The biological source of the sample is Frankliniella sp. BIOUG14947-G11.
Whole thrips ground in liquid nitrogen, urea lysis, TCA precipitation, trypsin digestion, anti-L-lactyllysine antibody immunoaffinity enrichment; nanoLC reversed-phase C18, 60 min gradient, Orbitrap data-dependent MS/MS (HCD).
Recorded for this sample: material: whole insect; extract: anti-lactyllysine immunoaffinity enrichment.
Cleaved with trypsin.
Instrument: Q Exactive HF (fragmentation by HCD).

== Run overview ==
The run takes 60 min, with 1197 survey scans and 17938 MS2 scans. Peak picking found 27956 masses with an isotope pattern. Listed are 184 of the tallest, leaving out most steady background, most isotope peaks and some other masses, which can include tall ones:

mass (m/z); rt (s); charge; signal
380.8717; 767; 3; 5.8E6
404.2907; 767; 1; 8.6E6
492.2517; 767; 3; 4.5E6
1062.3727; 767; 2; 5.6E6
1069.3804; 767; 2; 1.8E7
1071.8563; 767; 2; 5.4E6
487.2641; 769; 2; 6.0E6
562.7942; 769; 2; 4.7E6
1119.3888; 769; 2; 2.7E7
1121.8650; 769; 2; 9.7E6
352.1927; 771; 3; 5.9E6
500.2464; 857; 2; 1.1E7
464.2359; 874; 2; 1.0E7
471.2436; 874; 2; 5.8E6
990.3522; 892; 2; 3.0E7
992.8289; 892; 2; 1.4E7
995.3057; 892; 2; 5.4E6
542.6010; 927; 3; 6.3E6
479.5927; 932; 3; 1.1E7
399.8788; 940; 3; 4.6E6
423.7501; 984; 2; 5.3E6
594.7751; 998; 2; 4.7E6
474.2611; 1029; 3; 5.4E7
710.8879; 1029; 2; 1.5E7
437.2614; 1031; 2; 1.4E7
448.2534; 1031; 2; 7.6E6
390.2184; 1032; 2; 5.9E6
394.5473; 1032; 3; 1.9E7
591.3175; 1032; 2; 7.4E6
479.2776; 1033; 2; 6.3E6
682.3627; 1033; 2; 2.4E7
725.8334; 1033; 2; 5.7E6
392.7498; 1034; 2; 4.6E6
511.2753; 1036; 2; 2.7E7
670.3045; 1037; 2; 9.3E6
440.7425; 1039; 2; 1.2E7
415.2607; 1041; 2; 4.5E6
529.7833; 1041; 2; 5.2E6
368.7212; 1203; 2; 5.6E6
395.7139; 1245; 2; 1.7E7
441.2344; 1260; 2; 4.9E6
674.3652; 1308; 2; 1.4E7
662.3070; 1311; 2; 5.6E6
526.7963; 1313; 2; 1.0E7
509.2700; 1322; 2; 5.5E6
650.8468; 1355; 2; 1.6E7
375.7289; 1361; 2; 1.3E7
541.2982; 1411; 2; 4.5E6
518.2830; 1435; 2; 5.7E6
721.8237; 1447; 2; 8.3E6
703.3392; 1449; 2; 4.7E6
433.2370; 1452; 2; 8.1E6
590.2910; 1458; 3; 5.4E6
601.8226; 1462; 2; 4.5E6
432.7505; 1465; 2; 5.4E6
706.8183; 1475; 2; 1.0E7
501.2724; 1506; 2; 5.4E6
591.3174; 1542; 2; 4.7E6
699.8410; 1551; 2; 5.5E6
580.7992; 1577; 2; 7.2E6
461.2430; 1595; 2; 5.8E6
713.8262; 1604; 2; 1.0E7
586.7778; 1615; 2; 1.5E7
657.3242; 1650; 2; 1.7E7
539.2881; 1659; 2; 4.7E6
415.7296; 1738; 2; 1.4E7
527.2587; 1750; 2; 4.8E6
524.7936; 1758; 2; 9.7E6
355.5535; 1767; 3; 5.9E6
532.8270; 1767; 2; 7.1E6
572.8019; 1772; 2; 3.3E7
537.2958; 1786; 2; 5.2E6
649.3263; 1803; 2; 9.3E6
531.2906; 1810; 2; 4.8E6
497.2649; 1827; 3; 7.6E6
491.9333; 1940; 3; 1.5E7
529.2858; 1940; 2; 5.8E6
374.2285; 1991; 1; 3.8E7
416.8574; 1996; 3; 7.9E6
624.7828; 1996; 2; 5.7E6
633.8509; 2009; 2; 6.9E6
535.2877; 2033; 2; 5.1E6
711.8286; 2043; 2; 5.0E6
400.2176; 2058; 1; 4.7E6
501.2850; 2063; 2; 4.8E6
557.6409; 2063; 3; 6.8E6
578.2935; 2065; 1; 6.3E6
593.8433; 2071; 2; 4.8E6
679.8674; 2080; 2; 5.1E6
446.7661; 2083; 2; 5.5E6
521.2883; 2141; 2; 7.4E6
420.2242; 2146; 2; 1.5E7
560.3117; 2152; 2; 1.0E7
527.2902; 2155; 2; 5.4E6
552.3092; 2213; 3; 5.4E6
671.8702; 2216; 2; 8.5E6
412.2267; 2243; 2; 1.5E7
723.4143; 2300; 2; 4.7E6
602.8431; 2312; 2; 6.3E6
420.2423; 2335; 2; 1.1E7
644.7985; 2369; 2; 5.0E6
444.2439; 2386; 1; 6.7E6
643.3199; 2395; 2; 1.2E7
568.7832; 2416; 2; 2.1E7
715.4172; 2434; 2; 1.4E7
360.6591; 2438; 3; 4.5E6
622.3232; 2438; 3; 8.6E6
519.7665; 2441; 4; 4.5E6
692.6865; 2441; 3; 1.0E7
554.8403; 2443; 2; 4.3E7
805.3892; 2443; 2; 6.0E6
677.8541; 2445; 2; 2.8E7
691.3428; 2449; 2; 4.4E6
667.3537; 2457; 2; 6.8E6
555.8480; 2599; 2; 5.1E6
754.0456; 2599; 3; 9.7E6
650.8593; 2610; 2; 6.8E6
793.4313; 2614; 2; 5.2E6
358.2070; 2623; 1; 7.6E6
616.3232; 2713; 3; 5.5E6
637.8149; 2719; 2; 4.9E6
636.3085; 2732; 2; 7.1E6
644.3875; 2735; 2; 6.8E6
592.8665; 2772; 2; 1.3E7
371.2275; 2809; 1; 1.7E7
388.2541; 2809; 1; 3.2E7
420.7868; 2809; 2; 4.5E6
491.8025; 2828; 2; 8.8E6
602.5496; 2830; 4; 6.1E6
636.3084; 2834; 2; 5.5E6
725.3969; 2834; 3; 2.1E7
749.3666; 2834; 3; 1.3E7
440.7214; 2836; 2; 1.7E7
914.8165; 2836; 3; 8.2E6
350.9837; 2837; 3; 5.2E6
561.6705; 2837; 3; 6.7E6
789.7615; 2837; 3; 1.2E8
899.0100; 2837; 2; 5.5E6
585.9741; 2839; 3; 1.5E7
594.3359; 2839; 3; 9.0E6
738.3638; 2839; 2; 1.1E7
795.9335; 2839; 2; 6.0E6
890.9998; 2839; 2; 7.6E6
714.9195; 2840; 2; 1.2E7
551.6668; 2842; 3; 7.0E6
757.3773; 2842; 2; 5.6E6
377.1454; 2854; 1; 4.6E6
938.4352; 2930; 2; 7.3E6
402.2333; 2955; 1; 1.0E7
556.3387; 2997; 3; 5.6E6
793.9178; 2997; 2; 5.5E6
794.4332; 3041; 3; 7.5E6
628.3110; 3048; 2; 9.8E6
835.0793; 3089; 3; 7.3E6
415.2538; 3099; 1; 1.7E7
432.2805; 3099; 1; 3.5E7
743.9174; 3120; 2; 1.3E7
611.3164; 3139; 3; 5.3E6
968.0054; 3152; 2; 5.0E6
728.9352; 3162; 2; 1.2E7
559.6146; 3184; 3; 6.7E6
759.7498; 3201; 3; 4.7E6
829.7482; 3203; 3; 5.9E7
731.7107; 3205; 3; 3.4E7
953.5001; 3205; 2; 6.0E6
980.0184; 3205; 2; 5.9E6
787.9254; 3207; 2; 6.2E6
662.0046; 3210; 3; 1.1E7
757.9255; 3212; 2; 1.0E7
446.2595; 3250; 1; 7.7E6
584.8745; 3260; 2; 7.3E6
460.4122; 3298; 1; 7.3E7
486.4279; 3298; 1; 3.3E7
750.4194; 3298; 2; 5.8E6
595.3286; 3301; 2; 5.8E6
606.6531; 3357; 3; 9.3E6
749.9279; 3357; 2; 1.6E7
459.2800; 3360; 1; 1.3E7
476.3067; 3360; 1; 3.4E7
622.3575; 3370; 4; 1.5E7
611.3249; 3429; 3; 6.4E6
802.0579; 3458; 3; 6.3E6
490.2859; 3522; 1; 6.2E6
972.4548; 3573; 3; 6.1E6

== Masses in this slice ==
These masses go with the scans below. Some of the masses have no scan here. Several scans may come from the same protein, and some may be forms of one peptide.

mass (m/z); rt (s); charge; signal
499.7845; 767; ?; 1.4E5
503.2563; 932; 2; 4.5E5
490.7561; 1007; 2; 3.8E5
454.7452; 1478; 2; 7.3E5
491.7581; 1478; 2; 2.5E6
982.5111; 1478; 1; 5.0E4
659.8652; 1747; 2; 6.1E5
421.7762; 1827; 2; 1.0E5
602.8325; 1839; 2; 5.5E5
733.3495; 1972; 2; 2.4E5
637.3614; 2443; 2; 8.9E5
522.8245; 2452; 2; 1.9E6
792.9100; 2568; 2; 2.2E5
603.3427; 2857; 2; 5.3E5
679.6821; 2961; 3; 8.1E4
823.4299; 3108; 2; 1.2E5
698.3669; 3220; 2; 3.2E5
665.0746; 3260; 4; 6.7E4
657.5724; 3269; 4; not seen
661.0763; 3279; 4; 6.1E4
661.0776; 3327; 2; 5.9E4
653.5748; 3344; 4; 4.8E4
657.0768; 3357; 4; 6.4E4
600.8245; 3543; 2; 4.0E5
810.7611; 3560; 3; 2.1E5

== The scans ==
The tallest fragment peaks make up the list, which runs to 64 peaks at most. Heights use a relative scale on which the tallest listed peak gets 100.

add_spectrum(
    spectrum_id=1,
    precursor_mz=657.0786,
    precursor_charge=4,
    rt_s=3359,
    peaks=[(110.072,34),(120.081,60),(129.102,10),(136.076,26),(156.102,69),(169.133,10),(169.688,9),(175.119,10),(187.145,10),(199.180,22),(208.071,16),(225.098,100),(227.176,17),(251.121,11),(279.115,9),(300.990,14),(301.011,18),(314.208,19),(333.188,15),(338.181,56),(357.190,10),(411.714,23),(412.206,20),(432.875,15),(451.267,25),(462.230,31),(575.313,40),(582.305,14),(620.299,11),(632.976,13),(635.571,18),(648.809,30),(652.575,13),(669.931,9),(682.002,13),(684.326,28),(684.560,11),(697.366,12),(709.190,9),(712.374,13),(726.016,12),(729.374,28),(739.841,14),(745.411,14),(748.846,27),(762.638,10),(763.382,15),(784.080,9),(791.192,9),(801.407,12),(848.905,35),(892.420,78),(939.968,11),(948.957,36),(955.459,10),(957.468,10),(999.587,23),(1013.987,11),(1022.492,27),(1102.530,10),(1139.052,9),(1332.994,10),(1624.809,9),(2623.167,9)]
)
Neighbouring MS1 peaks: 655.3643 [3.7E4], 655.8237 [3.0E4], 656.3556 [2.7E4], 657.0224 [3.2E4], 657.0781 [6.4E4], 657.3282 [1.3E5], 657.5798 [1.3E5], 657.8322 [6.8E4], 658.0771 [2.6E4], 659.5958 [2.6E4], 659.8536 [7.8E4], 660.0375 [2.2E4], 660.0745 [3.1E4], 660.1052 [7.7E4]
Proposed sequence: SHLLMFLSK(lac)EAGHFDQHLESAR, 0.90
Source protein: Protein disulfide-isomerase (LOC113202737, A0A6J1RV84, Frankliniella occidentalis)
Identified fragments: [(110.072, "imm H"), (120.081, "imm F"), (175.119, "y1"), (199.180, "internal LL-CO"), (225.098, "b2"), (227.176, "internal LL"), (251.121, "internal MF-CO"), (279.115, "internal MF"), (333.188, "y3"), (338.181, "b3"), (411.714, "y7-H2O++"), (412.206, "y7-NH3++"), (432.875, "y11+++"), (451.267, "b4"), (462.230, "y4"), (575.313, "y5"), (582.305, "b5"), (620.299, "y10++"), (632.976, "y16+++"), (648.809, "y11++"), (652.575, "precursor-H2O++++"), (682.002, "y17+++"), (684.326, "y12++"), (712.374, "y6"), (729.374, "b6"), (739.841, "y13-H2O++"), (748.846, "y13++"), (763.382, "y19+++"), (848.905, "y14++"), (892.420, "y15++"), (939.968, "y16-H2O++"), (948.957, "y16++"), (955.459, "y8"), (957.468, "b16++"), (1013.987, "y17-NH3++"), (1022.492, "y17++"), (1102.530, "y9")]

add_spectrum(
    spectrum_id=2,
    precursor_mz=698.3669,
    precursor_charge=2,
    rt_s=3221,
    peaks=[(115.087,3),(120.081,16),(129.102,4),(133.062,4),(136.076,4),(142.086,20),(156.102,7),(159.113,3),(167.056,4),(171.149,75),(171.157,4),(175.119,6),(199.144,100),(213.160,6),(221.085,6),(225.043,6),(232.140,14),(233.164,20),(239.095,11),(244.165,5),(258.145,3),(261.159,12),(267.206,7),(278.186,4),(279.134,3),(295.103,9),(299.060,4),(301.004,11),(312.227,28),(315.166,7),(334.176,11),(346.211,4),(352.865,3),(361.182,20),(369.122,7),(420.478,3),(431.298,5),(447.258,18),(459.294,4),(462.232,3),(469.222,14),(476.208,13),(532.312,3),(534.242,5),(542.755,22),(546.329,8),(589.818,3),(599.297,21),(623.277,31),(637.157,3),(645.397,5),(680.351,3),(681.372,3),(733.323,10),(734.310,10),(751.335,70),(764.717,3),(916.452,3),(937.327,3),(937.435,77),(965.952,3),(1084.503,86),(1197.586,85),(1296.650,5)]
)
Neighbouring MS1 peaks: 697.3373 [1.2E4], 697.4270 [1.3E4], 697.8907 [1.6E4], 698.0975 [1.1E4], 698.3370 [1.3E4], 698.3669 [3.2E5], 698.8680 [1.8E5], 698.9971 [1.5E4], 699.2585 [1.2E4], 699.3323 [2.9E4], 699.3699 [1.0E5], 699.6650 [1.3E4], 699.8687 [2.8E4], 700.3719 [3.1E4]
Proposed sequence: VVLFK(cm)QFDEGR, 0.75; else other, 0.25
Source protein: Protein disulfide-isomerase (LOC113202737, A0A6J1RV84, Frankliniella occidentalis), if the peptide is right
Identified fragments: [(120.081, "imm F"), (171.149, "a2"), (175.119, "y1"), (199.144, "b2"), (213.160, "internal VL"), (232.140, "y2"), (233.164, "internal LF-CO"), (261.159, "internal LF"), (312.227, "b3"), (315.166, "internal K(cm)Q"), (334.176, "internal FK(cm)"), (361.182, "y3"), (431.298, "a4"), (447.258, "internal LFK(cm)"), (459.294, "b4"), (462.232, "internal FK(cm)Q"), (469.222, "y7++"), (476.208, "y4"), (534.242, "y8-NH3++"), (542.755, "y8++"), (546.329, "internal VLFK(cm)"), (599.297, "y9++"), (623.277, "y5"), (645.397, "b5"), (733.323, "y6-H2O"), (734.310, "y6-NH3"), (751.335, "y6"), (937.435, "y7"), (1084.503, "y8"), (1197.586, "y9"), (1296.650, "y10")]

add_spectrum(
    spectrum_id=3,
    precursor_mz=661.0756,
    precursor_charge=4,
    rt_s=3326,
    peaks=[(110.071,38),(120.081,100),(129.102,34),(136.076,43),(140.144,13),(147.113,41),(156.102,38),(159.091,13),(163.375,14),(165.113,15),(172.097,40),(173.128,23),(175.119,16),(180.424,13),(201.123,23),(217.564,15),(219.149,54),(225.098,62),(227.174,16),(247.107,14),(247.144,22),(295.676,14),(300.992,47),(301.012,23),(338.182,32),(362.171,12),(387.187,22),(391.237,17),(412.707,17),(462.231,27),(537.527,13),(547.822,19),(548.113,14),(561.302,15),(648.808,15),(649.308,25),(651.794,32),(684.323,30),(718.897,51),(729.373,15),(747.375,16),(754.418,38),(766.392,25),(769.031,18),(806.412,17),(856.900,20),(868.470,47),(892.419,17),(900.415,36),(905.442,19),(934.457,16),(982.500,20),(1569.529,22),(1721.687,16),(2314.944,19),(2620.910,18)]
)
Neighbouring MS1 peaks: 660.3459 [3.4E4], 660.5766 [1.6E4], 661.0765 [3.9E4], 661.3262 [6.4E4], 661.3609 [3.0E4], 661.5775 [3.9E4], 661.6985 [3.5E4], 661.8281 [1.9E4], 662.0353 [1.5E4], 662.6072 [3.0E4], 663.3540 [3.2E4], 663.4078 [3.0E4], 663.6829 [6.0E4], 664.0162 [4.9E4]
Proposed sequence: SHLLMFLSK(hib)EAGHFDQHLESAR selected as M+2, 0.35; else other, 0.65
Source protein: Protein disulfide-isomerase (LOC113202737, A0A6J1RV84, Frankliniella occidentalis), if the peptide is right
Identified fragments: [(110.071, "imm H"), (120.081, "imm F"), (175.119, "y1"), (225.098, "b2"), (338.182, "b3"), (462.231, "y4"), (648.808, "y11++"), (649.308, "y11++ isotope"), (684.323, "y12++"), (729.373, "b6")]

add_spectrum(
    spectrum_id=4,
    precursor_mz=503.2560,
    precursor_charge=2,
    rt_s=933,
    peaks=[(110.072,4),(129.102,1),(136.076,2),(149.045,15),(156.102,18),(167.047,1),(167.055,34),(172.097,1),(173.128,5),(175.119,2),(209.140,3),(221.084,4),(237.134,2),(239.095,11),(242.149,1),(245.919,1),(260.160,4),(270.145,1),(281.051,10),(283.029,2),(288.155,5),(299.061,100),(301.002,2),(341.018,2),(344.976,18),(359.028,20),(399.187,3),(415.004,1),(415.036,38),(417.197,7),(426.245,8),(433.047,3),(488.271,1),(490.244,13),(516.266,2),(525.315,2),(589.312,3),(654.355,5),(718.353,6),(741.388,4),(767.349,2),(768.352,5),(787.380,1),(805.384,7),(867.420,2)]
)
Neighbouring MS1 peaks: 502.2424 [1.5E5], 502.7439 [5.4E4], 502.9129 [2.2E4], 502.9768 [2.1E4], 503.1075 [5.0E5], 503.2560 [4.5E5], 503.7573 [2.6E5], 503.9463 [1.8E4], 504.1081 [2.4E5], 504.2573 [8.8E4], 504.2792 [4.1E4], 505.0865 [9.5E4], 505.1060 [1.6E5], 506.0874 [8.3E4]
Proposed sequence: K(lac)SEVPAM(ox)R, 0.90
Source protein: Protein disulfide-isomerase (LOC113202737, A0A6J1RV84, Frankliniella occidentalis)
Identified fragments: [(173.128, "a1"), (175.119, "y1"), (260.160, "a2"), (270.145, "b2-H2O"), (288.155, "b2"), (399.187, "b3-H2O"), (417.197, "b3"), (426.245, "y4-CH4SO"), (488.271, "a4"), (490.244, "y4"), (516.266, "b4"), (525.315, "y5-CH4SO"), (589.312, "y5"), (654.355, "y6-CH4SO"), (718.353, "y6"), (741.388, "y7-CH4SO"), (787.380, "y7-H2O"), (805.384, "y7")]

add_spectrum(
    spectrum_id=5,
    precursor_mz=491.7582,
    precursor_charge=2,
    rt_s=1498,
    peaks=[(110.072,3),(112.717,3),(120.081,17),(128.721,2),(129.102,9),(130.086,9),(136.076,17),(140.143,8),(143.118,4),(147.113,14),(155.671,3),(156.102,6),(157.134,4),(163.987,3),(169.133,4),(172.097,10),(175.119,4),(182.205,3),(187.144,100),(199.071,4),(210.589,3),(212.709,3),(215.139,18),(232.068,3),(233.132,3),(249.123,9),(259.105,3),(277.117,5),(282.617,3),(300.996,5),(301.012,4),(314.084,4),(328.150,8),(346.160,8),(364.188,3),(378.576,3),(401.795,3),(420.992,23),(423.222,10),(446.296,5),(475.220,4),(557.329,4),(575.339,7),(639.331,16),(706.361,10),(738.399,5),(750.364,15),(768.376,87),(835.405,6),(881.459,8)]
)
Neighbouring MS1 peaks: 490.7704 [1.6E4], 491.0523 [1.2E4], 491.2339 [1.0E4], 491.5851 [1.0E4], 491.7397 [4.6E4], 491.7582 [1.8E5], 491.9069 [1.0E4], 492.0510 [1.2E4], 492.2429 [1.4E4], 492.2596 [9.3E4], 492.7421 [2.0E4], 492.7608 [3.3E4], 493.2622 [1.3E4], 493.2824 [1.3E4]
Proposed sequence: TLEEYK(lac)K, 0.90
Source protein: DNA topoisomerase 2-binding protein 1-A (KUF71_004597, A0AAE1HZD5, Frankliniella fusca)
Identified fragments: [(129.102, "y1-H2O"), (130.086, "y1-NH3"), (136.076, "imm Y"), (147.113, "y1"), (187.144, "a2"), (215.139, "b2"), (364.188, "internal YK(lac)"), (639.331, "y4"), (750.364, "y5-H2O"), (768.376, "y5"), (881.459, "y6")]

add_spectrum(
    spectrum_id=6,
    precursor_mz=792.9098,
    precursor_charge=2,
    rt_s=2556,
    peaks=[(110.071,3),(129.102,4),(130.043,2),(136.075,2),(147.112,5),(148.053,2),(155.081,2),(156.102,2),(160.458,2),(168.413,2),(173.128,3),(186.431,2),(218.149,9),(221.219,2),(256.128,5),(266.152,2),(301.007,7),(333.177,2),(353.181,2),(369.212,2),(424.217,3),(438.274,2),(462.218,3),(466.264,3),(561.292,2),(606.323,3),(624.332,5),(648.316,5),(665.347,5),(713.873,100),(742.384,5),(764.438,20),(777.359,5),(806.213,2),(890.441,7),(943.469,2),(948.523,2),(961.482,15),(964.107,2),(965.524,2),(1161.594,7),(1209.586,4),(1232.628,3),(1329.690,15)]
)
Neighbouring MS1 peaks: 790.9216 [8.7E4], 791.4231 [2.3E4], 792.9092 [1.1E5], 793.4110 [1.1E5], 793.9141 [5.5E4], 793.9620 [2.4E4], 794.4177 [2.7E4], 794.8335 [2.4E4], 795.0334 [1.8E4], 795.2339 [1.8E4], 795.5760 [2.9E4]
Proposed sequence: TGPPAK(lac)ALESVEDAK, 0.90
Source protein: Protein disulfide-isomerase (LOC113202737, A0A6J1RV84, Frankliniella occidentalis)
Identified fragments: [(129.102, "y1-H2O"), (147.112, "y1"), (155.081, "internal GP"), (218.149, "y2"), (256.128, "b3"), (333.177, "y3"), (353.181, "b4"), (369.212, "internal PAK(lac)"), (424.217, "b5"), (462.218, "y4"), (466.264, "internal PPAK(lac)"), (606.323, "b6-H2O"), (624.332, "b6"), (648.316, "y6"), (665.347, "y12++"), (713.873, "y13++"), (742.384, "y14++"), (777.359, "y7"), (890.441, "y8"), (943.469, "y9-H2O"), (961.482, "y9"), (1161.594, "y10"), (1232.628, "y11"), (1329.690, "y12")]

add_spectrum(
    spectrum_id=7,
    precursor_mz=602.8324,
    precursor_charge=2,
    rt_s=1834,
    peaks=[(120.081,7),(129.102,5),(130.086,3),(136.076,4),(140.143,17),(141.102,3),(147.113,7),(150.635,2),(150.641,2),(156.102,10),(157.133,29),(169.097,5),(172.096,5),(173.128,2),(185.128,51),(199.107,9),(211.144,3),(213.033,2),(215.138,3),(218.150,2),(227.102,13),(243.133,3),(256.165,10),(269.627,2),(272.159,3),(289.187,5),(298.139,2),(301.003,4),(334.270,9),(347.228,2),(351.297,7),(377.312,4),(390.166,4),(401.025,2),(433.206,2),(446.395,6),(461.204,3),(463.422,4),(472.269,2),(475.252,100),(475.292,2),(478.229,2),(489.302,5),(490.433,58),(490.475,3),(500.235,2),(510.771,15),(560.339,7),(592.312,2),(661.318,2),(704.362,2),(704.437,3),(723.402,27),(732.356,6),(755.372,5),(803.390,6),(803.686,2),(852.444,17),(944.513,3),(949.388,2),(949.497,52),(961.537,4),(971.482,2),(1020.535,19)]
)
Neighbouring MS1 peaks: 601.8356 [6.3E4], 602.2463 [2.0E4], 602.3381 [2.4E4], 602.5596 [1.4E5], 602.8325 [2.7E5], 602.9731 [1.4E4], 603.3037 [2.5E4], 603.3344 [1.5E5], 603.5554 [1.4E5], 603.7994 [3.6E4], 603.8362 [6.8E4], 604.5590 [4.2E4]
Proposed sequence: ALAPEYAK(lac)AAK, 0.90
Source protein: Protein disulfide-isomerase (LOC113202737, A0A6J1RV84, Frankliniella occidentalis)
Identified fragments: [(129.102, "y1-H2O"), (130.086, "y1-NH3"), (136.076, "imm Y"), (141.102, "internal AP-CO"), (147.113, "y1"), (157.133, "a2"), (169.097, "internal AP"), (185.128, "b2"), (199.107, "internal PE-CO"), (218.150, "y2"), (227.102, "internal PE"), (256.165, "b3"), (272.159, "y3-NH3"), (289.187, "y3"), (298.139, "internal APE"), (390.166, "internal PEY"), (461.204, "internal APEY"), (475.252, "y8++"), (489.302, "y4"), (510.771, "y9++"), (560.339, "y5"), (661.318, "internal PEYAK(lac)"), (723.402, "y6"), (732.356, "internal PEYAK(lac)A"), (852.444, "y7"), (949.497, "y8"), (1020.535, "y9")]

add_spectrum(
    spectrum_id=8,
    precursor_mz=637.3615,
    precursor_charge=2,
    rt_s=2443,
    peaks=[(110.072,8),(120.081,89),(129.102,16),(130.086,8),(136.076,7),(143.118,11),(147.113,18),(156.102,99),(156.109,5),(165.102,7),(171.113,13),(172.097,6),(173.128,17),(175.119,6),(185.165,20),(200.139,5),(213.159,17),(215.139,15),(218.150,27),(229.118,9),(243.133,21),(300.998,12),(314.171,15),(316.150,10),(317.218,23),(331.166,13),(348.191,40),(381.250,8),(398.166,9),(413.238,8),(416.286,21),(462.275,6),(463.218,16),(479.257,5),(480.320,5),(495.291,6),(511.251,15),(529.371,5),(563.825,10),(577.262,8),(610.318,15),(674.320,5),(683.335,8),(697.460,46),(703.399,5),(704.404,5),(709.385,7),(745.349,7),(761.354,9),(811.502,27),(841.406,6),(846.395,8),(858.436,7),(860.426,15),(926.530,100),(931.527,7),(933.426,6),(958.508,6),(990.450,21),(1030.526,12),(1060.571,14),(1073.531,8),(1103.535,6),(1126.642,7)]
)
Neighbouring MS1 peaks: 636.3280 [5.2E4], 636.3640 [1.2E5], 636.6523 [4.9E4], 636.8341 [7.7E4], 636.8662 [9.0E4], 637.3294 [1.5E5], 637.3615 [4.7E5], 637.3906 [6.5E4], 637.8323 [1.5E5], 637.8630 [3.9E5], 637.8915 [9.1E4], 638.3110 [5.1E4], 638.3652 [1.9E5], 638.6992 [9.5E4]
Proposed sequence: FK(lac)DNPAIVVAK, 0.90
Source protein: Protein disulfide-isomerase (LOC113202737, A0A6J1RV84, Frankliniella occidentalis)
Identified fragments: [(120.081, "imm F"), (129.102, "y1-H2O"), (130.086, "y1-NH3"), (143.118, "internal VA-CO"), (147.113, "y1"), (171.113, "internal VA"), (185.165, "internal IV-CO"), (200.139, "y2-H2O"), (213.159, "internal IV"), (218.150, "y2"), (316.150, "internal K(lac)D"), (317.218, "y3"), (331.166, "b2-NH3"), (348.191, "b2"), (381.250, "internal PAIV"), (398.166, "internal DNPA"), (416.286, "y4"), (463.218, "b3"), (479.257, "b8++"), (480.320, "internal PAIVV"), (529.371, "y5"), (563.825, "y10++"), (577.262, "b4"), (674.320, "b5"), (697.460, "y7"), (745.349, "b6"), (811.502, "y8"), (841.406, "b7-NH3"), (858.436, "b7"), (926.530, "y9"), (1126.642, "y10")]

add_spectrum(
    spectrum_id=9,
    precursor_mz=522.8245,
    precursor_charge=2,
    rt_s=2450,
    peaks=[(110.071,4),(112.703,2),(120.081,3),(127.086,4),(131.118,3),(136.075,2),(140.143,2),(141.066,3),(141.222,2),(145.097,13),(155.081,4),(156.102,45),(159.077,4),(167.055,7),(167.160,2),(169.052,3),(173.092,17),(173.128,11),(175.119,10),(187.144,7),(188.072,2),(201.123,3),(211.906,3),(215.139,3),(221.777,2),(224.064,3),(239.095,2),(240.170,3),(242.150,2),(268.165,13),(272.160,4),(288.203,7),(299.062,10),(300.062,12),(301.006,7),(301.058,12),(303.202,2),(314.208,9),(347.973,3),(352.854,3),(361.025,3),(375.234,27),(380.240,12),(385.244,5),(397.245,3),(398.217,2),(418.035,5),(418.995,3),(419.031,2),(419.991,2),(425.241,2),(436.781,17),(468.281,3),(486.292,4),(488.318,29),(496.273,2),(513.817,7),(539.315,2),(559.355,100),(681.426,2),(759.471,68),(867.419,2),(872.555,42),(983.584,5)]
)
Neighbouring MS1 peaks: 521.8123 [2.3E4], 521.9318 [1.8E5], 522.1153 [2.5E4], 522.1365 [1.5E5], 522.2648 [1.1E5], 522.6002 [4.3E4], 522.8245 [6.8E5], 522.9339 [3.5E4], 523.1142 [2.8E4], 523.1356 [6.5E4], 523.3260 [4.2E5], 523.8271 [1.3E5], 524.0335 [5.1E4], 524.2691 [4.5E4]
Proposed sequence: TAITVAK(lac)LR, 0.40; else TAITAVK(lac)LR, 0.30; else other, 0.30
Identified fragments (top candidate): [(145.097, "a2"), (155.081, "b2-H2O"), (173.092, "b2"), (173.128, "internal TV-CO"), (175.119, "y1"), (187.144, "internal IT-CO"), (201.123, "internal TV"), (215.139, "internal IT"), (268.165, "b3-H2O"), (272.160, "internal AK(lac)"), (288.203, "y2"), (314.208, "internal K(lac)L"), (380.240, "y6++"), (385.244, "internal AK(lac)L"), (436.781, "y7++"), (468.281, "b5-H2O"), (486.292, "b5"), (488.318, "y3"), (513.817, "precursor-H2O++"), (539.315, "b6-H2O"), (559.355, "y4"), (759.471, "y6"), (872.555, "y7")]

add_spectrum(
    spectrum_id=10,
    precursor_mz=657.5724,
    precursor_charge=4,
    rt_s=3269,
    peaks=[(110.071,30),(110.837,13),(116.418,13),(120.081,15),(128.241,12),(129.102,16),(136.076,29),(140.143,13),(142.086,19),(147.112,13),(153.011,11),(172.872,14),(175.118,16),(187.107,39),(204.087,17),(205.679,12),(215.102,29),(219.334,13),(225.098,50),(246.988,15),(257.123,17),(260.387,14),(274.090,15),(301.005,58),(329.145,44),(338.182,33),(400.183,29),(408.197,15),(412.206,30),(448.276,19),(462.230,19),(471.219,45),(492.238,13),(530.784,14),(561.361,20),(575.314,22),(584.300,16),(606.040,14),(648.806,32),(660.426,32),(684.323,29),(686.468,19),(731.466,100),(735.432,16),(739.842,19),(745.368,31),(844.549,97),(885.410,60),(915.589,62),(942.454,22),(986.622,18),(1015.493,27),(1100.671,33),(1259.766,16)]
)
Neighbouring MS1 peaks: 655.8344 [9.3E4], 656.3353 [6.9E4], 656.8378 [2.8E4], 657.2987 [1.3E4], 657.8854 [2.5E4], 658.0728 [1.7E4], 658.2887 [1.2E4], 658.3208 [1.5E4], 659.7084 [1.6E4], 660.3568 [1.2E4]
Proposed sequence: SHLLMFLSK(lac)EAGHFDQHLESAR selected as M+2, 0.40; else other, 0.60
Source protein: Protein disulfide-isomerase (LOC113202737, A0A6J1RV84, Frankliniella occidentalis), if the peptide is right
Identified fragments: [(110.071, "imm H"), (120.081, "imm F"), (175.118, "y1"), (225.098, "b2"), (338.182, "b3"), (412.206, "y7-NH3++"), (462.230, "y4"), (575.314, "y5"), (648.806, "y11++"), (684.323, "y12++"), (739.842, "y13-H2O++")]

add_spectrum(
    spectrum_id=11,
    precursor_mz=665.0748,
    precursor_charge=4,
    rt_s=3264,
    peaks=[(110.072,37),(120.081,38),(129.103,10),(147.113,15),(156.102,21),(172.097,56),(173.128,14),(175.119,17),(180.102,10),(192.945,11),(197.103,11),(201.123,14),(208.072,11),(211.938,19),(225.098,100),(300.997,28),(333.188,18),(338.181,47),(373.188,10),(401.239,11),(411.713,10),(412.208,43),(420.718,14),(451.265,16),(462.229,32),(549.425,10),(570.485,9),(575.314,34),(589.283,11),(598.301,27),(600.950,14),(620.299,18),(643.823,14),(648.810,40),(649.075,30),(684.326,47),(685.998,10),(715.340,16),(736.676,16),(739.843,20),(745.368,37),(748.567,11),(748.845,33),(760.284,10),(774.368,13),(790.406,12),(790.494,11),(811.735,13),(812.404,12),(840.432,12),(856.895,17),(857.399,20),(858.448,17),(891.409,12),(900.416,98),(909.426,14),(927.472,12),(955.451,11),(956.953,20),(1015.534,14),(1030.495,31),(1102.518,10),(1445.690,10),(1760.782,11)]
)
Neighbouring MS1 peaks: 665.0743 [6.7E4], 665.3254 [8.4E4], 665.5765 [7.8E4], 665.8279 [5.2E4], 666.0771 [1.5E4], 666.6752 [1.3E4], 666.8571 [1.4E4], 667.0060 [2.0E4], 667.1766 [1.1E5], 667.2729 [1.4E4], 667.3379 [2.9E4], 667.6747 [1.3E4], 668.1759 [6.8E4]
Proposed sequence: SHLLM(ox)FLSK(hib)EAGHFDQHLESAR selected as M+2, 0.90
Source protein: Protein disulfide-isomerase (LOC113202737, A0A6J1RV84, Frankliniella occidentalis)
Identified fragments: [(110.072, "imm H"), (120.081, "imm F"), (173.128, "internal LS-CO"), (175.119, "y1"), (197.103, "a2"), (201.123, "internal LS"), (225.098, "b2"), (333.188, "y3"), (338.181, "b3"), (373.188, "b6++"), (411.713, "y7-H2O++"), (412.208, "y7-NH3++"), (420.718, "y7++"), (451.265, "b4"), (462.229, "y4"), (575.314, "y5"), (598.301, "b5"), (620.299, "y10++"), (648.810, "y11++"), (684.326, "y12++"), (739.843, "y13-H2O++"), (745.368, "b6"), (748.845, "y13++"), (840.432, "y7"), (858.448, "b7"), (927.472, "b8-H2O"), (955.451, "y8"), (1102.518, "y9")]

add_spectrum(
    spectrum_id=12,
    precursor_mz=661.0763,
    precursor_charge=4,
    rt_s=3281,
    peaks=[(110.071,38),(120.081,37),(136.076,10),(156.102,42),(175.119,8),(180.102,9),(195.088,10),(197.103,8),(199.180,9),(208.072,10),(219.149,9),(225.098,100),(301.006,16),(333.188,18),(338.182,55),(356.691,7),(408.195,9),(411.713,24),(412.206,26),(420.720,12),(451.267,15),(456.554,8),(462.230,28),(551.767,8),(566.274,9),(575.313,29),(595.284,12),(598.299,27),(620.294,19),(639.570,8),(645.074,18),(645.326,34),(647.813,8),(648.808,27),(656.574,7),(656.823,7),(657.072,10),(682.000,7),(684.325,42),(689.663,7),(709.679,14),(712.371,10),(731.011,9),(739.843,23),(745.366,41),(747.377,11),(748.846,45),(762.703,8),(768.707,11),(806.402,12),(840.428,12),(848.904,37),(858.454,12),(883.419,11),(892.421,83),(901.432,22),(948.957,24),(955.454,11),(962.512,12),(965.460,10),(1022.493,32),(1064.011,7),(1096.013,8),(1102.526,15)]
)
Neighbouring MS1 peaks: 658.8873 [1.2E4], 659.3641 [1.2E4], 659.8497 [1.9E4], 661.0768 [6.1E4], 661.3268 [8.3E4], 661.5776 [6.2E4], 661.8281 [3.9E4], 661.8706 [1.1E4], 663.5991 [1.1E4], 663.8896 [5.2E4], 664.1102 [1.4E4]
Against scan 1, the neutral mass is about 15.99 Da heavier. The peaks in common include scan 1's y11++, y12++, y13++, y14++, y15++, y16++, y17++ and y17+++. Moved by the same mass, divided by the ion's charge: that scan's b5 to 598.299, b6 to 745.366, b16++ to 965.460, y19+++ to 768.707.
Proposed sequence: SHLLM(ox)FLSK(lac)EAGHFDQHLESAR, 0.90
Source protein: Protein disulfide-isomerase (LOC113202737, A0A6J1RV84, Frankliniella occidentalis)
Identified fragments: [(110.071, "imm H"), (120.081, "imm F"), (175.119, "y1"), (195.088, "internal GH"), (197.103, "a2"), (225.098, "b2"), (333.188, "y3"), (338.182, "b3"), (356.691, "y6++"), (408.195, "internal LM(ox)F"), (411.713, "y7-H2O++"), (412.206, "y7-NH3++"), (420.720, "y7++"), (451.267, "b4"), (456.554, "y12+++"), (462.230, "y4"), (551.767, "y9++"), (566.274, "y14+++"), (575.313, "y5"), (595.284, "y15+++"), (598.299, "b5"), (620.294, "y10++"), (645.074, "precursor-CH4SO++++"), (645.326, "precursor-CH4SO++++ isotope"), (648.808, "y11++"), (656.574, "precursor-H2O++++"), (656.823, "precursor-NH3++++"), (657.072, "precursor-NH3++++ isotope"), (682.000, "y17+++"), (684.325, "y12++"), (689.663, "b17+++"), (712.371, "y6"), (731.011, "y18+++"), (739.843, "y13-H2O++"), (745.366, "b6"), (748.846, "y13++"), (768.707, "y19+++"), (806.402, "y20+++"), (840.428, "y7"), (848.904, "y14++"), (858.454, "b7"), (883.419, "y15-H2O++"), (892.421, "y15++"), (901.432, "b15++"), (948.957, "y16++"), (955.454, "y8"), (965.460, "b16++"), (1022.493, "y17++"), (1064.011, "y18-CH4SO++"), (1096.013, "y18++"), (1102.526, "y9")]

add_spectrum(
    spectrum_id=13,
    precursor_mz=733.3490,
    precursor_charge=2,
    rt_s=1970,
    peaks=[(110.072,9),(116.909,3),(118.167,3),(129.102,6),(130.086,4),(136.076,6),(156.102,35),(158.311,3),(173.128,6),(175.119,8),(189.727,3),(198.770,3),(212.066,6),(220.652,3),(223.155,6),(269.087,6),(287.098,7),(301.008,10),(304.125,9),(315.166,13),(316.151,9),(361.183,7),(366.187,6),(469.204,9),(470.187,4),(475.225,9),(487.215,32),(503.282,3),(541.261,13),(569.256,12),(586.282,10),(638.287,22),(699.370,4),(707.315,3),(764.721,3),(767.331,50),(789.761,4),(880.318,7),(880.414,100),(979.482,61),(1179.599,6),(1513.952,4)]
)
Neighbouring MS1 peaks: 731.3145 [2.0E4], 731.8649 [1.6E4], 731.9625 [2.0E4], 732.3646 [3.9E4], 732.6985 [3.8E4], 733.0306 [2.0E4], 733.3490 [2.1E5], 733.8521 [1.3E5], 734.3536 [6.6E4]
Proposed sequence: GDNK(lac)VIEYNGER, 0.90
Source protein: Protein disulfide-isomerase (LOC113202737, A0A6J1RV84, Frankliniella occidentalis)
Identified fragments: [(136.076, "imm Y"), (175.119, "y1"), (269.087, "b3-H2O"), (287.098, "b3"), (315.166, "internal NK(lac)"), (361.183, "y3"), (469.204, "b4-H2O"), (470.187, "b4-NH3"), (475.225, "y4"), (487.215, "b4"), (569.256, "b5-NH3"), (586.282, "b5"), (638.287, "y5"), (699.370, "b6"), (767.331, "y6"), (880.414, "y7"), (979.482, "y8"), (1179.599, "y9")]

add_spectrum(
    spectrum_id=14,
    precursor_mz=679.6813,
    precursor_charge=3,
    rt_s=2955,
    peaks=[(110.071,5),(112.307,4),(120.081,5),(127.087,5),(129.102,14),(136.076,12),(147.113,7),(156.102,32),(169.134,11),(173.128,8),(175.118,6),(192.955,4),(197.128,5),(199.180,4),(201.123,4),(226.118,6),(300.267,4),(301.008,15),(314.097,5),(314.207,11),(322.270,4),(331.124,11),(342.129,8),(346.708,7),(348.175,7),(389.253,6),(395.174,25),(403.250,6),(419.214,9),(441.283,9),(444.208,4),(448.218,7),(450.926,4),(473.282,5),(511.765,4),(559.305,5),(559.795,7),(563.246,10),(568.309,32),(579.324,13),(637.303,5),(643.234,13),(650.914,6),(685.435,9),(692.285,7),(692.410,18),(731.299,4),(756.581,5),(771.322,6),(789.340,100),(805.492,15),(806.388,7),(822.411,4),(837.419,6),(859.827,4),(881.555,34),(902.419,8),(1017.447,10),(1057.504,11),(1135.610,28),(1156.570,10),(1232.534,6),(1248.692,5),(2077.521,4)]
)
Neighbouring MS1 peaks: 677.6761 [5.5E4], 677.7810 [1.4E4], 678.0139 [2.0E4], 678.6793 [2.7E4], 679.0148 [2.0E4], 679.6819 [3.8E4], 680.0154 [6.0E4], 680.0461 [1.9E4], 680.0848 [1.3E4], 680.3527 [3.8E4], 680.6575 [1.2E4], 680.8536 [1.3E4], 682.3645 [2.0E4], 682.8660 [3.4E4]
Proposed sequence: LK(lac)QHLLSQDLPEDWDK, 0.90
Source protein: Protein disulfide-isomerase (LOC113202737, A0A6J1RV84, Frankliniella occidentalis)
Identified fragments: [(110.071, "imm H"), (129.102, "y1-H2O"), (147.113, "y1"), (173.128, "internal LS-CO"), (201.123, "internal LS"), (314.207, "b2"), (331.124, "internal SQD"), (342.129, "internal PED"), (346.708, "b5++"), (395.174, "y6++"), (403.250, "b6++"), (444.208, "internal LSQD"), (448.218, "y3"), (559.305, "b9-H2O++"), (559.795, "b9-NH3++"), (563.246, "y4"), (568.309, "b9++"), (579.324, "b4"), (643.234, "internal PEDWD"), (692.285, "y5"), (692.410, "b5"), (771.322, "y6-H2O"), (789.340, "y6"), (805.492, "b6"), (902.419, "y7"), (1017.447, "y8"), (1135.610, "b9"), (1232.534, "y10"), (1248.692, "b10")]

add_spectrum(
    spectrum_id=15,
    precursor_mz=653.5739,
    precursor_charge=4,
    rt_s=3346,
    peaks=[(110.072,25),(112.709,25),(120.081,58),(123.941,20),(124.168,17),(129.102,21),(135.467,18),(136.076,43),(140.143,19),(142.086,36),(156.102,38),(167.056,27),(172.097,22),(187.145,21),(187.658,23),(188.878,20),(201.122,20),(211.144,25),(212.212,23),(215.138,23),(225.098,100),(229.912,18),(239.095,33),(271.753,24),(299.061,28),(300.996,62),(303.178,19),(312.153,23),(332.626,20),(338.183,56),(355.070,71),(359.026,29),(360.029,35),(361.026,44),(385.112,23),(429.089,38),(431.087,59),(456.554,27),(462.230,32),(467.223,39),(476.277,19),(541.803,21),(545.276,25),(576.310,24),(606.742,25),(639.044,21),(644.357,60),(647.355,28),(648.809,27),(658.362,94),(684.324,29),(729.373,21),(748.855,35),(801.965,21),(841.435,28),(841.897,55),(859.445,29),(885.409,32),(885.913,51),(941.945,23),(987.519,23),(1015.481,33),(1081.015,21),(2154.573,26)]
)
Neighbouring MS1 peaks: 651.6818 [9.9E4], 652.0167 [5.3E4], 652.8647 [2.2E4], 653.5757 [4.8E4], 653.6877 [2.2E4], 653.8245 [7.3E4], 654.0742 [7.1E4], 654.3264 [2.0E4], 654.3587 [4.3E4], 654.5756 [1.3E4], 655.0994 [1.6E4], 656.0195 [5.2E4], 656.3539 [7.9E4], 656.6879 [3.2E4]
Relative to scan 1, this peptide measures about 14.02 Da lighter. The peaks in common include that scan's b2, b3, b6, y4, y11++, y12++ and y13++. Moved by the same mass, divided by the ion's charge: scan 1's y14++ to 841.897, y15++ to 885.409, y16++ to 941.945, y17++ to 1015.481.
Proposed sequence: SHLLMFLSK(cm)EAGHFDQHLESAR, 0.75; else other, 0.25
Source protein: Protein disulfide-isomerase (LOC113202737, A0A6J1RV84, Frankliniella occidentalis), if the peptide is right
Identified fragments: [(110.072, "imm H"), (120.081, "imm F"), (225.098, "b2"), (338.183, "b3"), (456.554, "y12+++"), (462.230, "y4"), (467.223, "internal HLES"), (648.809, "y11++"), (684.324, "y12++"), (729.373, "b6"), (748.855, "y13++"), (841.897, "y14++"), (885.409, "y15++"), (885.913, "y15++ isotope"), (941.945, "y16++"), (1015.481, "y17++"), (1081.015, "y18++")]

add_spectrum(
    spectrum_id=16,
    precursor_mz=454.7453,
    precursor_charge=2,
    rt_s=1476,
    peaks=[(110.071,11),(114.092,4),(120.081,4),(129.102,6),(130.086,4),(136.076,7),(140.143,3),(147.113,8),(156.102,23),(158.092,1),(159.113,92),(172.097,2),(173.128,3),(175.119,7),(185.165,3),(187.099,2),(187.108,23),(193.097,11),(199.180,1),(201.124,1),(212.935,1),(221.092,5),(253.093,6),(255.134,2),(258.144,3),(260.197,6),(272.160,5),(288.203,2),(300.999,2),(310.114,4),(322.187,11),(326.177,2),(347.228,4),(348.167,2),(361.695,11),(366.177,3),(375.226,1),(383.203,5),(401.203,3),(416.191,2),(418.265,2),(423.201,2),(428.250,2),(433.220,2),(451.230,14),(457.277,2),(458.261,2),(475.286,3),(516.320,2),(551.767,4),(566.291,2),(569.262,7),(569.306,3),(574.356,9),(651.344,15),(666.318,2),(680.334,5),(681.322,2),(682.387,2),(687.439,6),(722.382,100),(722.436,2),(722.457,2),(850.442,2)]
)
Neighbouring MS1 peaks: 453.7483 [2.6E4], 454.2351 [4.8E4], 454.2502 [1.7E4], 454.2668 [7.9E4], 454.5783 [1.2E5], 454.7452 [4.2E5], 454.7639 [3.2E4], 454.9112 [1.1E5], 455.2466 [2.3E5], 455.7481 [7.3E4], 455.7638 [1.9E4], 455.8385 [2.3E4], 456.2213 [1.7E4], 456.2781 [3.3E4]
Proposed sequence: SVAK(lac)EFR, 0.75; else other, 0.25
Source protein: Protein disulfide-isomerase (LOC113202737, A0A6J1RV84, Frankliniella occidentalis), if the peptide is right
Identified fragments: [(120.081, "imm F"), (158.092, "y1-NH3"), (159.113, "a2"), (175.119, "y1"), (187.108, "b2"), (258.144, "b3"), (272.160, "internal AK(lac)"), (322.187, "y2"), (326.177, "y4++"), (361.695, "y5++"), (401.203, "internal AK(lac)E"), (433.220, "y3-H2O"), (451.230, "y3"), (458.261, "b4"), (651.344, "y4"), (722.382, "y5")]

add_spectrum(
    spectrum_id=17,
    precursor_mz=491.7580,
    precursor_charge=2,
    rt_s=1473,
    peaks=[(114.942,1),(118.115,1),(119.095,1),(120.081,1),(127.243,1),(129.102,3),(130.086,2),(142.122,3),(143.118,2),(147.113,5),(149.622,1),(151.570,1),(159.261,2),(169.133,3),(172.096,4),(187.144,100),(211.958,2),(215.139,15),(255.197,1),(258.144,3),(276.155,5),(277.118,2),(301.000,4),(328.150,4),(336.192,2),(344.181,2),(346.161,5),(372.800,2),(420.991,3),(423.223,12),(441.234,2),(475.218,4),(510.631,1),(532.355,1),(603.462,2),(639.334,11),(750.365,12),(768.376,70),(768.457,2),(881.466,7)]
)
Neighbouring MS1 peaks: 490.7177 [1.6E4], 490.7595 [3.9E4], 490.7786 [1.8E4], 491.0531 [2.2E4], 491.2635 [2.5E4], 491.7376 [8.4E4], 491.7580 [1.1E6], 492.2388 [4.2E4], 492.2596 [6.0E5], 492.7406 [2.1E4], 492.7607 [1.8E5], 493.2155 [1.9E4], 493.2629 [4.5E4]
The same precursor as scan 5 and at about the same time. The peaks in common include that scan's b2, y1, y4, y5 and y6.
Proposed sequence: TLEEYK(lac)K, 0.85; else other, 0.15
Source protein: DNA topoisomerase 2-binding protein 1-A (KUF71_004597, A0AAE1HZD5, Frankliniella fusca)
Identified fragments: [(129.102, "y1-H2O"), (130.086, "y1-NH3"), (147.113, "y1"), (187.144, "a2"), (215.139, "b2"), (344.181, "b3"), (441.234, "y6++"), (639.334, "y4"), (750.365, "y5-H2O"), (768.376, "y5"), (881.466, "y6")]

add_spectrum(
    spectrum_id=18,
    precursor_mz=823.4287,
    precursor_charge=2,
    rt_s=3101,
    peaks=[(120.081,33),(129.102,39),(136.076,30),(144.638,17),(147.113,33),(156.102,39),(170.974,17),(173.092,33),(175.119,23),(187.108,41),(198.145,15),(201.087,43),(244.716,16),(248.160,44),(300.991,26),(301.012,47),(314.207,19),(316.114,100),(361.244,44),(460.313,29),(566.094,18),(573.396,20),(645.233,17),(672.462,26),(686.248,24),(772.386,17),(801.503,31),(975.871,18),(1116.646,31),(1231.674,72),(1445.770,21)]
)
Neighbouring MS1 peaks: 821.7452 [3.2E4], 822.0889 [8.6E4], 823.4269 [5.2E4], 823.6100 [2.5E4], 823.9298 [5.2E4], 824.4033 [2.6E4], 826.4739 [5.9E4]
Proposed sequence: AEDVDDK(lac)EVIVLTK, 0.90
Source protein: Protein disulfide-isomerase (LOC113202737, A0A6J1RV84, Frankliniella occidentalis)
Identified fragments: [(129.102, "y1-H2O"), (147.113, "y1"), (173.092, "a2"), (201.087, "b2"), (248.160, "y2"), (314.207, "internal VLT"), (316.114, "b3"), (361.244, "y3"), (460.313, "y4"), (573.396, "y5"), (645.233, "b6"), (672.462, "y6"), (801.503, "y7"), (1116.646, "y9"), (1231.674, "y10"), (1445.770, "y12")]

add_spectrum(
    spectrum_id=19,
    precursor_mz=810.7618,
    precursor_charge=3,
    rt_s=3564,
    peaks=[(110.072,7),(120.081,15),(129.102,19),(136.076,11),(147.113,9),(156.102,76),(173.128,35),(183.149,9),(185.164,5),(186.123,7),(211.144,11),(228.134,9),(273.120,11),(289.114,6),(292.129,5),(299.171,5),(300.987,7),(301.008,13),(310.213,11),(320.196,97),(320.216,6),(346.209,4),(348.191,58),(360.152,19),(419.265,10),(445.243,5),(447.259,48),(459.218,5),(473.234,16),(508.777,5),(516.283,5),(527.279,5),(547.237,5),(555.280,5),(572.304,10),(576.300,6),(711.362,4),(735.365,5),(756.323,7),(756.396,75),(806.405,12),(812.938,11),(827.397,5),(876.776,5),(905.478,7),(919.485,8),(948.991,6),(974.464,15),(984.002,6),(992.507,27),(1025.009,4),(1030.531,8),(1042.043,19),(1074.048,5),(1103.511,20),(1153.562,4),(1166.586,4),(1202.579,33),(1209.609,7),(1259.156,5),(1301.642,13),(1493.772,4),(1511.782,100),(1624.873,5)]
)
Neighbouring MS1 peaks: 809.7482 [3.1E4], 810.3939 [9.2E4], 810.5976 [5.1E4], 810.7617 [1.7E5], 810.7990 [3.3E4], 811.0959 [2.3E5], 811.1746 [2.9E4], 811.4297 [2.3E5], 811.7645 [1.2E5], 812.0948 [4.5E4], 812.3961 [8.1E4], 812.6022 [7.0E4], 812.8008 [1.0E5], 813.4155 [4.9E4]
Proposed sequence: K(lac)FVSSNALPLVVEFNHETAQK, 0.90
Source protein: Protein disulfide-isomerase (LOC113202737, A0A6J1RV84, Frankliniella occidentalis)
Identified fragments: [(110.072, "imm H"), (120.081, "imm F"), (129.102, "y1-H2O"), (147.113, "y1"), (173.128, "a1"), (183.149, "internal LP-CO"), (211.144, "internal LP"), (273.120, "internal SNA"), (289.114, "internal SSN"), (299.171, "internal NAL"), (310.213, "internal PLV"), (320.196, "a2"), (346.209, "y3"), (348.191, "b2"), (360.152, "internal SSNA"), (419.265, "a3"), (447.259, "b3"), (508.777, "b9++"), (516.283, "b4-H2O"), (576.300, "y5"), (735.365, "b6"), (756.396, "y13++"), (806.405, "b7"), (812.938, "y14++"), (827.397, "y7"), (905.478, "y16++"), (919.485, "b8"), (948.991, "y17++"), (974.464, "y8"), (984.002, "b17-NH3++"), (992.507, "b17++"), (1042.043, "y19++"), (1103.511, "y9"), (1202.579, "y10"), (1301.642, "y11"), (1493.772, "y13-H2O"), (1511.782, "y13"), (1624.873, "y14")]

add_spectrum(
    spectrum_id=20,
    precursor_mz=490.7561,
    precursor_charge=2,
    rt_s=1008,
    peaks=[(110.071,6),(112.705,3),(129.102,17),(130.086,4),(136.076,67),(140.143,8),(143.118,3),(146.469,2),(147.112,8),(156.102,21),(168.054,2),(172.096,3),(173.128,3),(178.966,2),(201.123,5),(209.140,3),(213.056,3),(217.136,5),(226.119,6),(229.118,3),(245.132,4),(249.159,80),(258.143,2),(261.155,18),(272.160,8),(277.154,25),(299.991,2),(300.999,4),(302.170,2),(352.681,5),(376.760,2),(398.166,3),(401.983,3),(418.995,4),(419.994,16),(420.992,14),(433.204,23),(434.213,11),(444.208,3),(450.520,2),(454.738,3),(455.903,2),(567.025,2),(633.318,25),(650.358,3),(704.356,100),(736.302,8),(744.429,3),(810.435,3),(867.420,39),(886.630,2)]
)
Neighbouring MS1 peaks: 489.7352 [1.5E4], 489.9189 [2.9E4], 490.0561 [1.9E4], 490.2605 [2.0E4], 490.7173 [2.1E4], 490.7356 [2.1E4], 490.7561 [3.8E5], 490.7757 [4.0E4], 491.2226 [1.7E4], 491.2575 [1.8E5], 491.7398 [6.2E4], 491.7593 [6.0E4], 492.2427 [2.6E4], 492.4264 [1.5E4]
Proposed sequence: LYAK(lac)GDNK, 0.90
Source protein: Protein disulfide-isomerase (LOC113202737, A0A6J1RV84, Frankliniella occidentalis)
Identified fragments: [(129.102, "y1-H2O"), (130.086, "y1-NH3"), (136.076, "imm Y"), (147.112, "y1"), (249.159, "a2"), (258.143, "internal K(lac)G"), (261.155, "y2"), (272.160, "internal AK(lac)"), (277.154, "b2"), (352.681, "y6++"), (433.204, "y4"), (434.213, "y7++"), (444.208, "internal AK(lac)GD"), (633.318, "y5"), (704.356, "y6"), (867.420, "y7")]

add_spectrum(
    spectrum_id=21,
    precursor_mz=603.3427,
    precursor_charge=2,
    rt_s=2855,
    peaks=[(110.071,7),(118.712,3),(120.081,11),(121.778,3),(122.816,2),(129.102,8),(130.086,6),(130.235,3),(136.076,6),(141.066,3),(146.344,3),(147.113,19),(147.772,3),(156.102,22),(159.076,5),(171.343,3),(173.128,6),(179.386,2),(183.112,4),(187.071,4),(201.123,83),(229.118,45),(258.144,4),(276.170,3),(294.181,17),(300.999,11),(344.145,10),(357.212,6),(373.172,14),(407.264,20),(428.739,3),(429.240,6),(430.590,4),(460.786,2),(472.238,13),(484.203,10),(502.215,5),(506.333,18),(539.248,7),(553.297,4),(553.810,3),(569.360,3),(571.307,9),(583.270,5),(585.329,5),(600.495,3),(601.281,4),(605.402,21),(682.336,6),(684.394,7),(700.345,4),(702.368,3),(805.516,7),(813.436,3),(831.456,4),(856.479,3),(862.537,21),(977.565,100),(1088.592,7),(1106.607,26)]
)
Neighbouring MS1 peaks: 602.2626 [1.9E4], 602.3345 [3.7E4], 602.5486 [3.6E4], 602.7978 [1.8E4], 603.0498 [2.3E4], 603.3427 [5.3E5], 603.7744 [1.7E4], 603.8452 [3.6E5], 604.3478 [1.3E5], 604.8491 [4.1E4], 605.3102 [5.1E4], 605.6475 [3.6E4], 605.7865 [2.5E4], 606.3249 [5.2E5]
Proposed sequence: VEDGK(lac)VVLFK, 0.90
Source protein: Protein disulfide-isomerase (LOC113202737, A0A6J1RV84, Frankliniella occidentalis)
Identified fragments: [(120.081, "imm F"), (129.102, "y1-H2O"), (130.086, "y1-NH3"), (147.113, "y1"), (201.123, "a2"), (229.118, "b2"), (258.144, "internal GK(lac)"), (276.170, "y2-H2O"), (294.181, "y2"), (344.145, "b3"), (357.212, "internal GK(lac)V"), (373.172, "internal DGK(lac)"), (407.264, "y3"), (472.238, "internal DGK(lac)V"), (502.215, "internal EDGK(lac)"), (506.333, "y4"), (553.810, "y9++"), (583.270, "b5-H2O"), (601.281, "b5"), (605.402, "y5"), (682.336, "b6-H2O"), (700.345, "b6"), (805.516, "y6"), (862.537, "y7"), (977.565, "y8"), (1088.592, "y9-H2O"), (1106.607, "y9")]

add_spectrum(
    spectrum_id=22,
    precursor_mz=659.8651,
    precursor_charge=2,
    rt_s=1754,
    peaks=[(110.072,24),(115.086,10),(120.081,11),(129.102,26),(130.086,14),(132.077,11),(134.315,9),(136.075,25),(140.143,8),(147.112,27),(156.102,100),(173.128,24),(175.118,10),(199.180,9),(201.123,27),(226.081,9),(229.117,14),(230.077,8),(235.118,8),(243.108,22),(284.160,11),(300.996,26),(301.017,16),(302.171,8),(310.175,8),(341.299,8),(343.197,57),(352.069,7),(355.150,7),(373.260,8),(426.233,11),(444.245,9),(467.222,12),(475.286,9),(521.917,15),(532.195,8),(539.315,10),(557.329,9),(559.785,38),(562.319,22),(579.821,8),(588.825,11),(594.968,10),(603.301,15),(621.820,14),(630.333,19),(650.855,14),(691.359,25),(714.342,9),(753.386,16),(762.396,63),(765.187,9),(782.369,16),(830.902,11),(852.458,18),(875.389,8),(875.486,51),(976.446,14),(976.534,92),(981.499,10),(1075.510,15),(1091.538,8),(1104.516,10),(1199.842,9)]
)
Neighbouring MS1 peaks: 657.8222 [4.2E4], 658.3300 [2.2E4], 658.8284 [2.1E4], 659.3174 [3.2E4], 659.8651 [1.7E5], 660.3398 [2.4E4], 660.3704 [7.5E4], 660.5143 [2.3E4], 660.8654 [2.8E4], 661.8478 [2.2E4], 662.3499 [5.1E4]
Proposed sequence: AAK(lac)TLAESGSAIK, 0.90
Source protein: Protein disulfide-isomerase (LOC113202737, A0A6J1RV84, Frankliniella occidentalis)
Identified fragments: [(115.086, "a2"), (129.102, "y1-H2O"), (130.086, "y1-NH3"), (147.112, "y1"), (343.197, "b3"), (426.233, "b4-H2O"), (444.245, "b4"), (475.286, "y5"), (539.315, "b5-H2O"), (557.329, "b5"), (562.319, "y6"), (579.821, "y11-H2O++"), (588.825, "y11++"), (650.855, "precursor-H2O++"), (691.359, "y7"), (762.396, "y8"), (875.486, "y9"), (976.534, "y10")]

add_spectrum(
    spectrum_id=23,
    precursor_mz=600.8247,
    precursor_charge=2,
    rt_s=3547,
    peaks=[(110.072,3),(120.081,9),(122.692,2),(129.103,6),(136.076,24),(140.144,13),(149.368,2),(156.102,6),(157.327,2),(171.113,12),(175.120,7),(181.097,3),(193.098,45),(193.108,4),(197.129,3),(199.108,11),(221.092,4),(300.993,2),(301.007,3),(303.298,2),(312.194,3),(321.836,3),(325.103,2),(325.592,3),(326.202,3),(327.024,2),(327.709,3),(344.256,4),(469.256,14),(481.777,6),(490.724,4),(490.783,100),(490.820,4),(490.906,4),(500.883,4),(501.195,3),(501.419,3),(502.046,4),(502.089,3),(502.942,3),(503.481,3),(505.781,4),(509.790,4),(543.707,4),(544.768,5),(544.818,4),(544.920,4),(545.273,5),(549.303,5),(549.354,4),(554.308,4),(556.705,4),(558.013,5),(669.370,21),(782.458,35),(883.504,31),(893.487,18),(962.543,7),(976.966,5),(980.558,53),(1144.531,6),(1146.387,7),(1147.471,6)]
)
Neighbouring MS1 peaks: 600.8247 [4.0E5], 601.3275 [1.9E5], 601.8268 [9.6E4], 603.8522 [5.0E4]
Proposed sequence: GYPTLK(lac)FFR, 0.90
Source protein: Protein disulfide-isomerase (LOC113202737, A0A6J1RV84, Frankliniella occidentalis)
Identified fragments: [(120.081, "imm F"), (136.076, "imm Y"), (171.113, "internal PT-CO"), (175.120, "y1"), (181.097, "internal PT-H2O"), (193.098, "a2"), (199.108, "internal PT"), (221.092, "b2"), (312.194, "internal PTL"), (469.256, "y3"), (481.777, "y7-H2O++"), (490.783, "y7++"), (669.370, "y4"), (782.458, "y5"), (883.504, "y6"), (962.543, "y7-H2O"), (980.558, "y7")]

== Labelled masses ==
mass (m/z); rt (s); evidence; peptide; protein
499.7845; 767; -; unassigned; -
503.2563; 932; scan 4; K(lac)SEVPAM(ox)R; Protein disulfide-isomerase (A0A6J1RV84)
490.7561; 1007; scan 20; LYAK(lac)GDNK; Protein disulfide-isomerase (A0A6J1RV84)
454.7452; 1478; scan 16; SVAK(lac)EFR (uncertain); Protein disulfide-isomerase (A0A6J1RV84), if the peptide is right
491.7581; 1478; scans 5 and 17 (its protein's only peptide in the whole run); TLEEYK(lac)K; DNA topoisomerase 2-binding protein 1-A (A0AAE1HZD5) (rests on one peptide)
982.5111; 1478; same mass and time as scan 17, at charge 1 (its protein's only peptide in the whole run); TLEEYK(lac)K; DNA topoisomerase 2-binding protein 1-A (A0AAE1HZD5) (rests on one peptide)
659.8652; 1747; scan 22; AAK(lac)TLAESGSAIK; Protein disulfide-isomerase (A0A6J1RV84)
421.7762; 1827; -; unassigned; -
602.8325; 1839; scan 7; ALAPEYAK(lac)AAK; Protein disulfide-isomerase (A0A6J1RV84)
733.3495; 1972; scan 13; GDNK(lac)VIEYNGER; Protein disulfide-isomerase (A0A6J1RV84)
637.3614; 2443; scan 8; FK(lac)DNPAIVVAK; Protein disulfide-isomerase (A0A6J1RV84)
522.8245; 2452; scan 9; TAITVAK(lac)LR (only a guess); -
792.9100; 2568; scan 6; TGPPAK(lac)ALESVEDAK; Protein disulfide-isomerase (A0A6J1RV84)
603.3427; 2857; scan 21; VEDGK(lac)VVLFK; Protein disulfide-isomerase (A0A6J1RV84)
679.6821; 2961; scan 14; LK(lac)QHLLSQDLPEDWDK; Protein disulfide-isomerase (A0A6J1RV84)
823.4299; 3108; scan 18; AEDVDDK(lac)EVIVLTK; Protein disulfide-isomerase (A0A6J1RV84)
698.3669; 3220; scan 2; VVLFK(cm)QFDEGR (uncertain); Protein disulfide-isomerase (A0A6J1RV84), if the peptide is right
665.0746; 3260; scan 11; SHLLM(ox)FLSK(hib)EAGHFDQHLESAR selected as M+2; Protein disulfide-isomerase (A0A6J1RV84)
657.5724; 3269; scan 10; SHLLMFLSK(lac)EAGHFDQHLESAR selected as M+2 (only a guess); Protein disulfide-isomerase (A0A6J1RV84), if the peptide is right
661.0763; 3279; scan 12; SHLLM(ox)FLSK(lac)EAGHFDQHLESAR; Protein disulfide-isomerase (A0A6J1RV84)
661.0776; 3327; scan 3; SHLLMFLSK(hib)EAGHFDQHLESAR selected as M+2 (only a guess); Protein disulfide-isomerase (A0A6J1RV84), if the peptide is right
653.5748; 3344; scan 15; SHLLMFLSK(cm)EAGHFDQHLESAR (uncertain); Protein disulfide-isomerase (A0A6J1RV84), if the peptide is right
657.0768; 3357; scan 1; SHLLMFLSK(lac)EAGHFDQHLESAR; Protein disulfide-isomerase (A0A6J1RV84)
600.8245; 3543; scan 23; GYPTLK(lac)FFR; Protein disulfide-isomerase (A0A6J1RV84)
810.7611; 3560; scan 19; K(lac)FVSSNALPLVVEFNHETAQK; Protein disulfide-isomerase (A0A6J1RV84)

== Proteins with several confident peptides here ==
- Scans 1, 4, 6, 7, 8, 11, 12, 13, 14, 18, 19, 20, 21, 22 and 23: 13 peptides of Protein disulfide-isomerase (LOC113202737, A0A6J1RV84, Frankliniella occidentalis). These scans cover residues 19-32, 59-79, 99-107, 131-145, 197-206, 226-246, 254-275, 308-315, 350-365, 413-423 and 444-459 of its 497 residues. Scans 2, 3, 10, 15 and 16 may belong here too.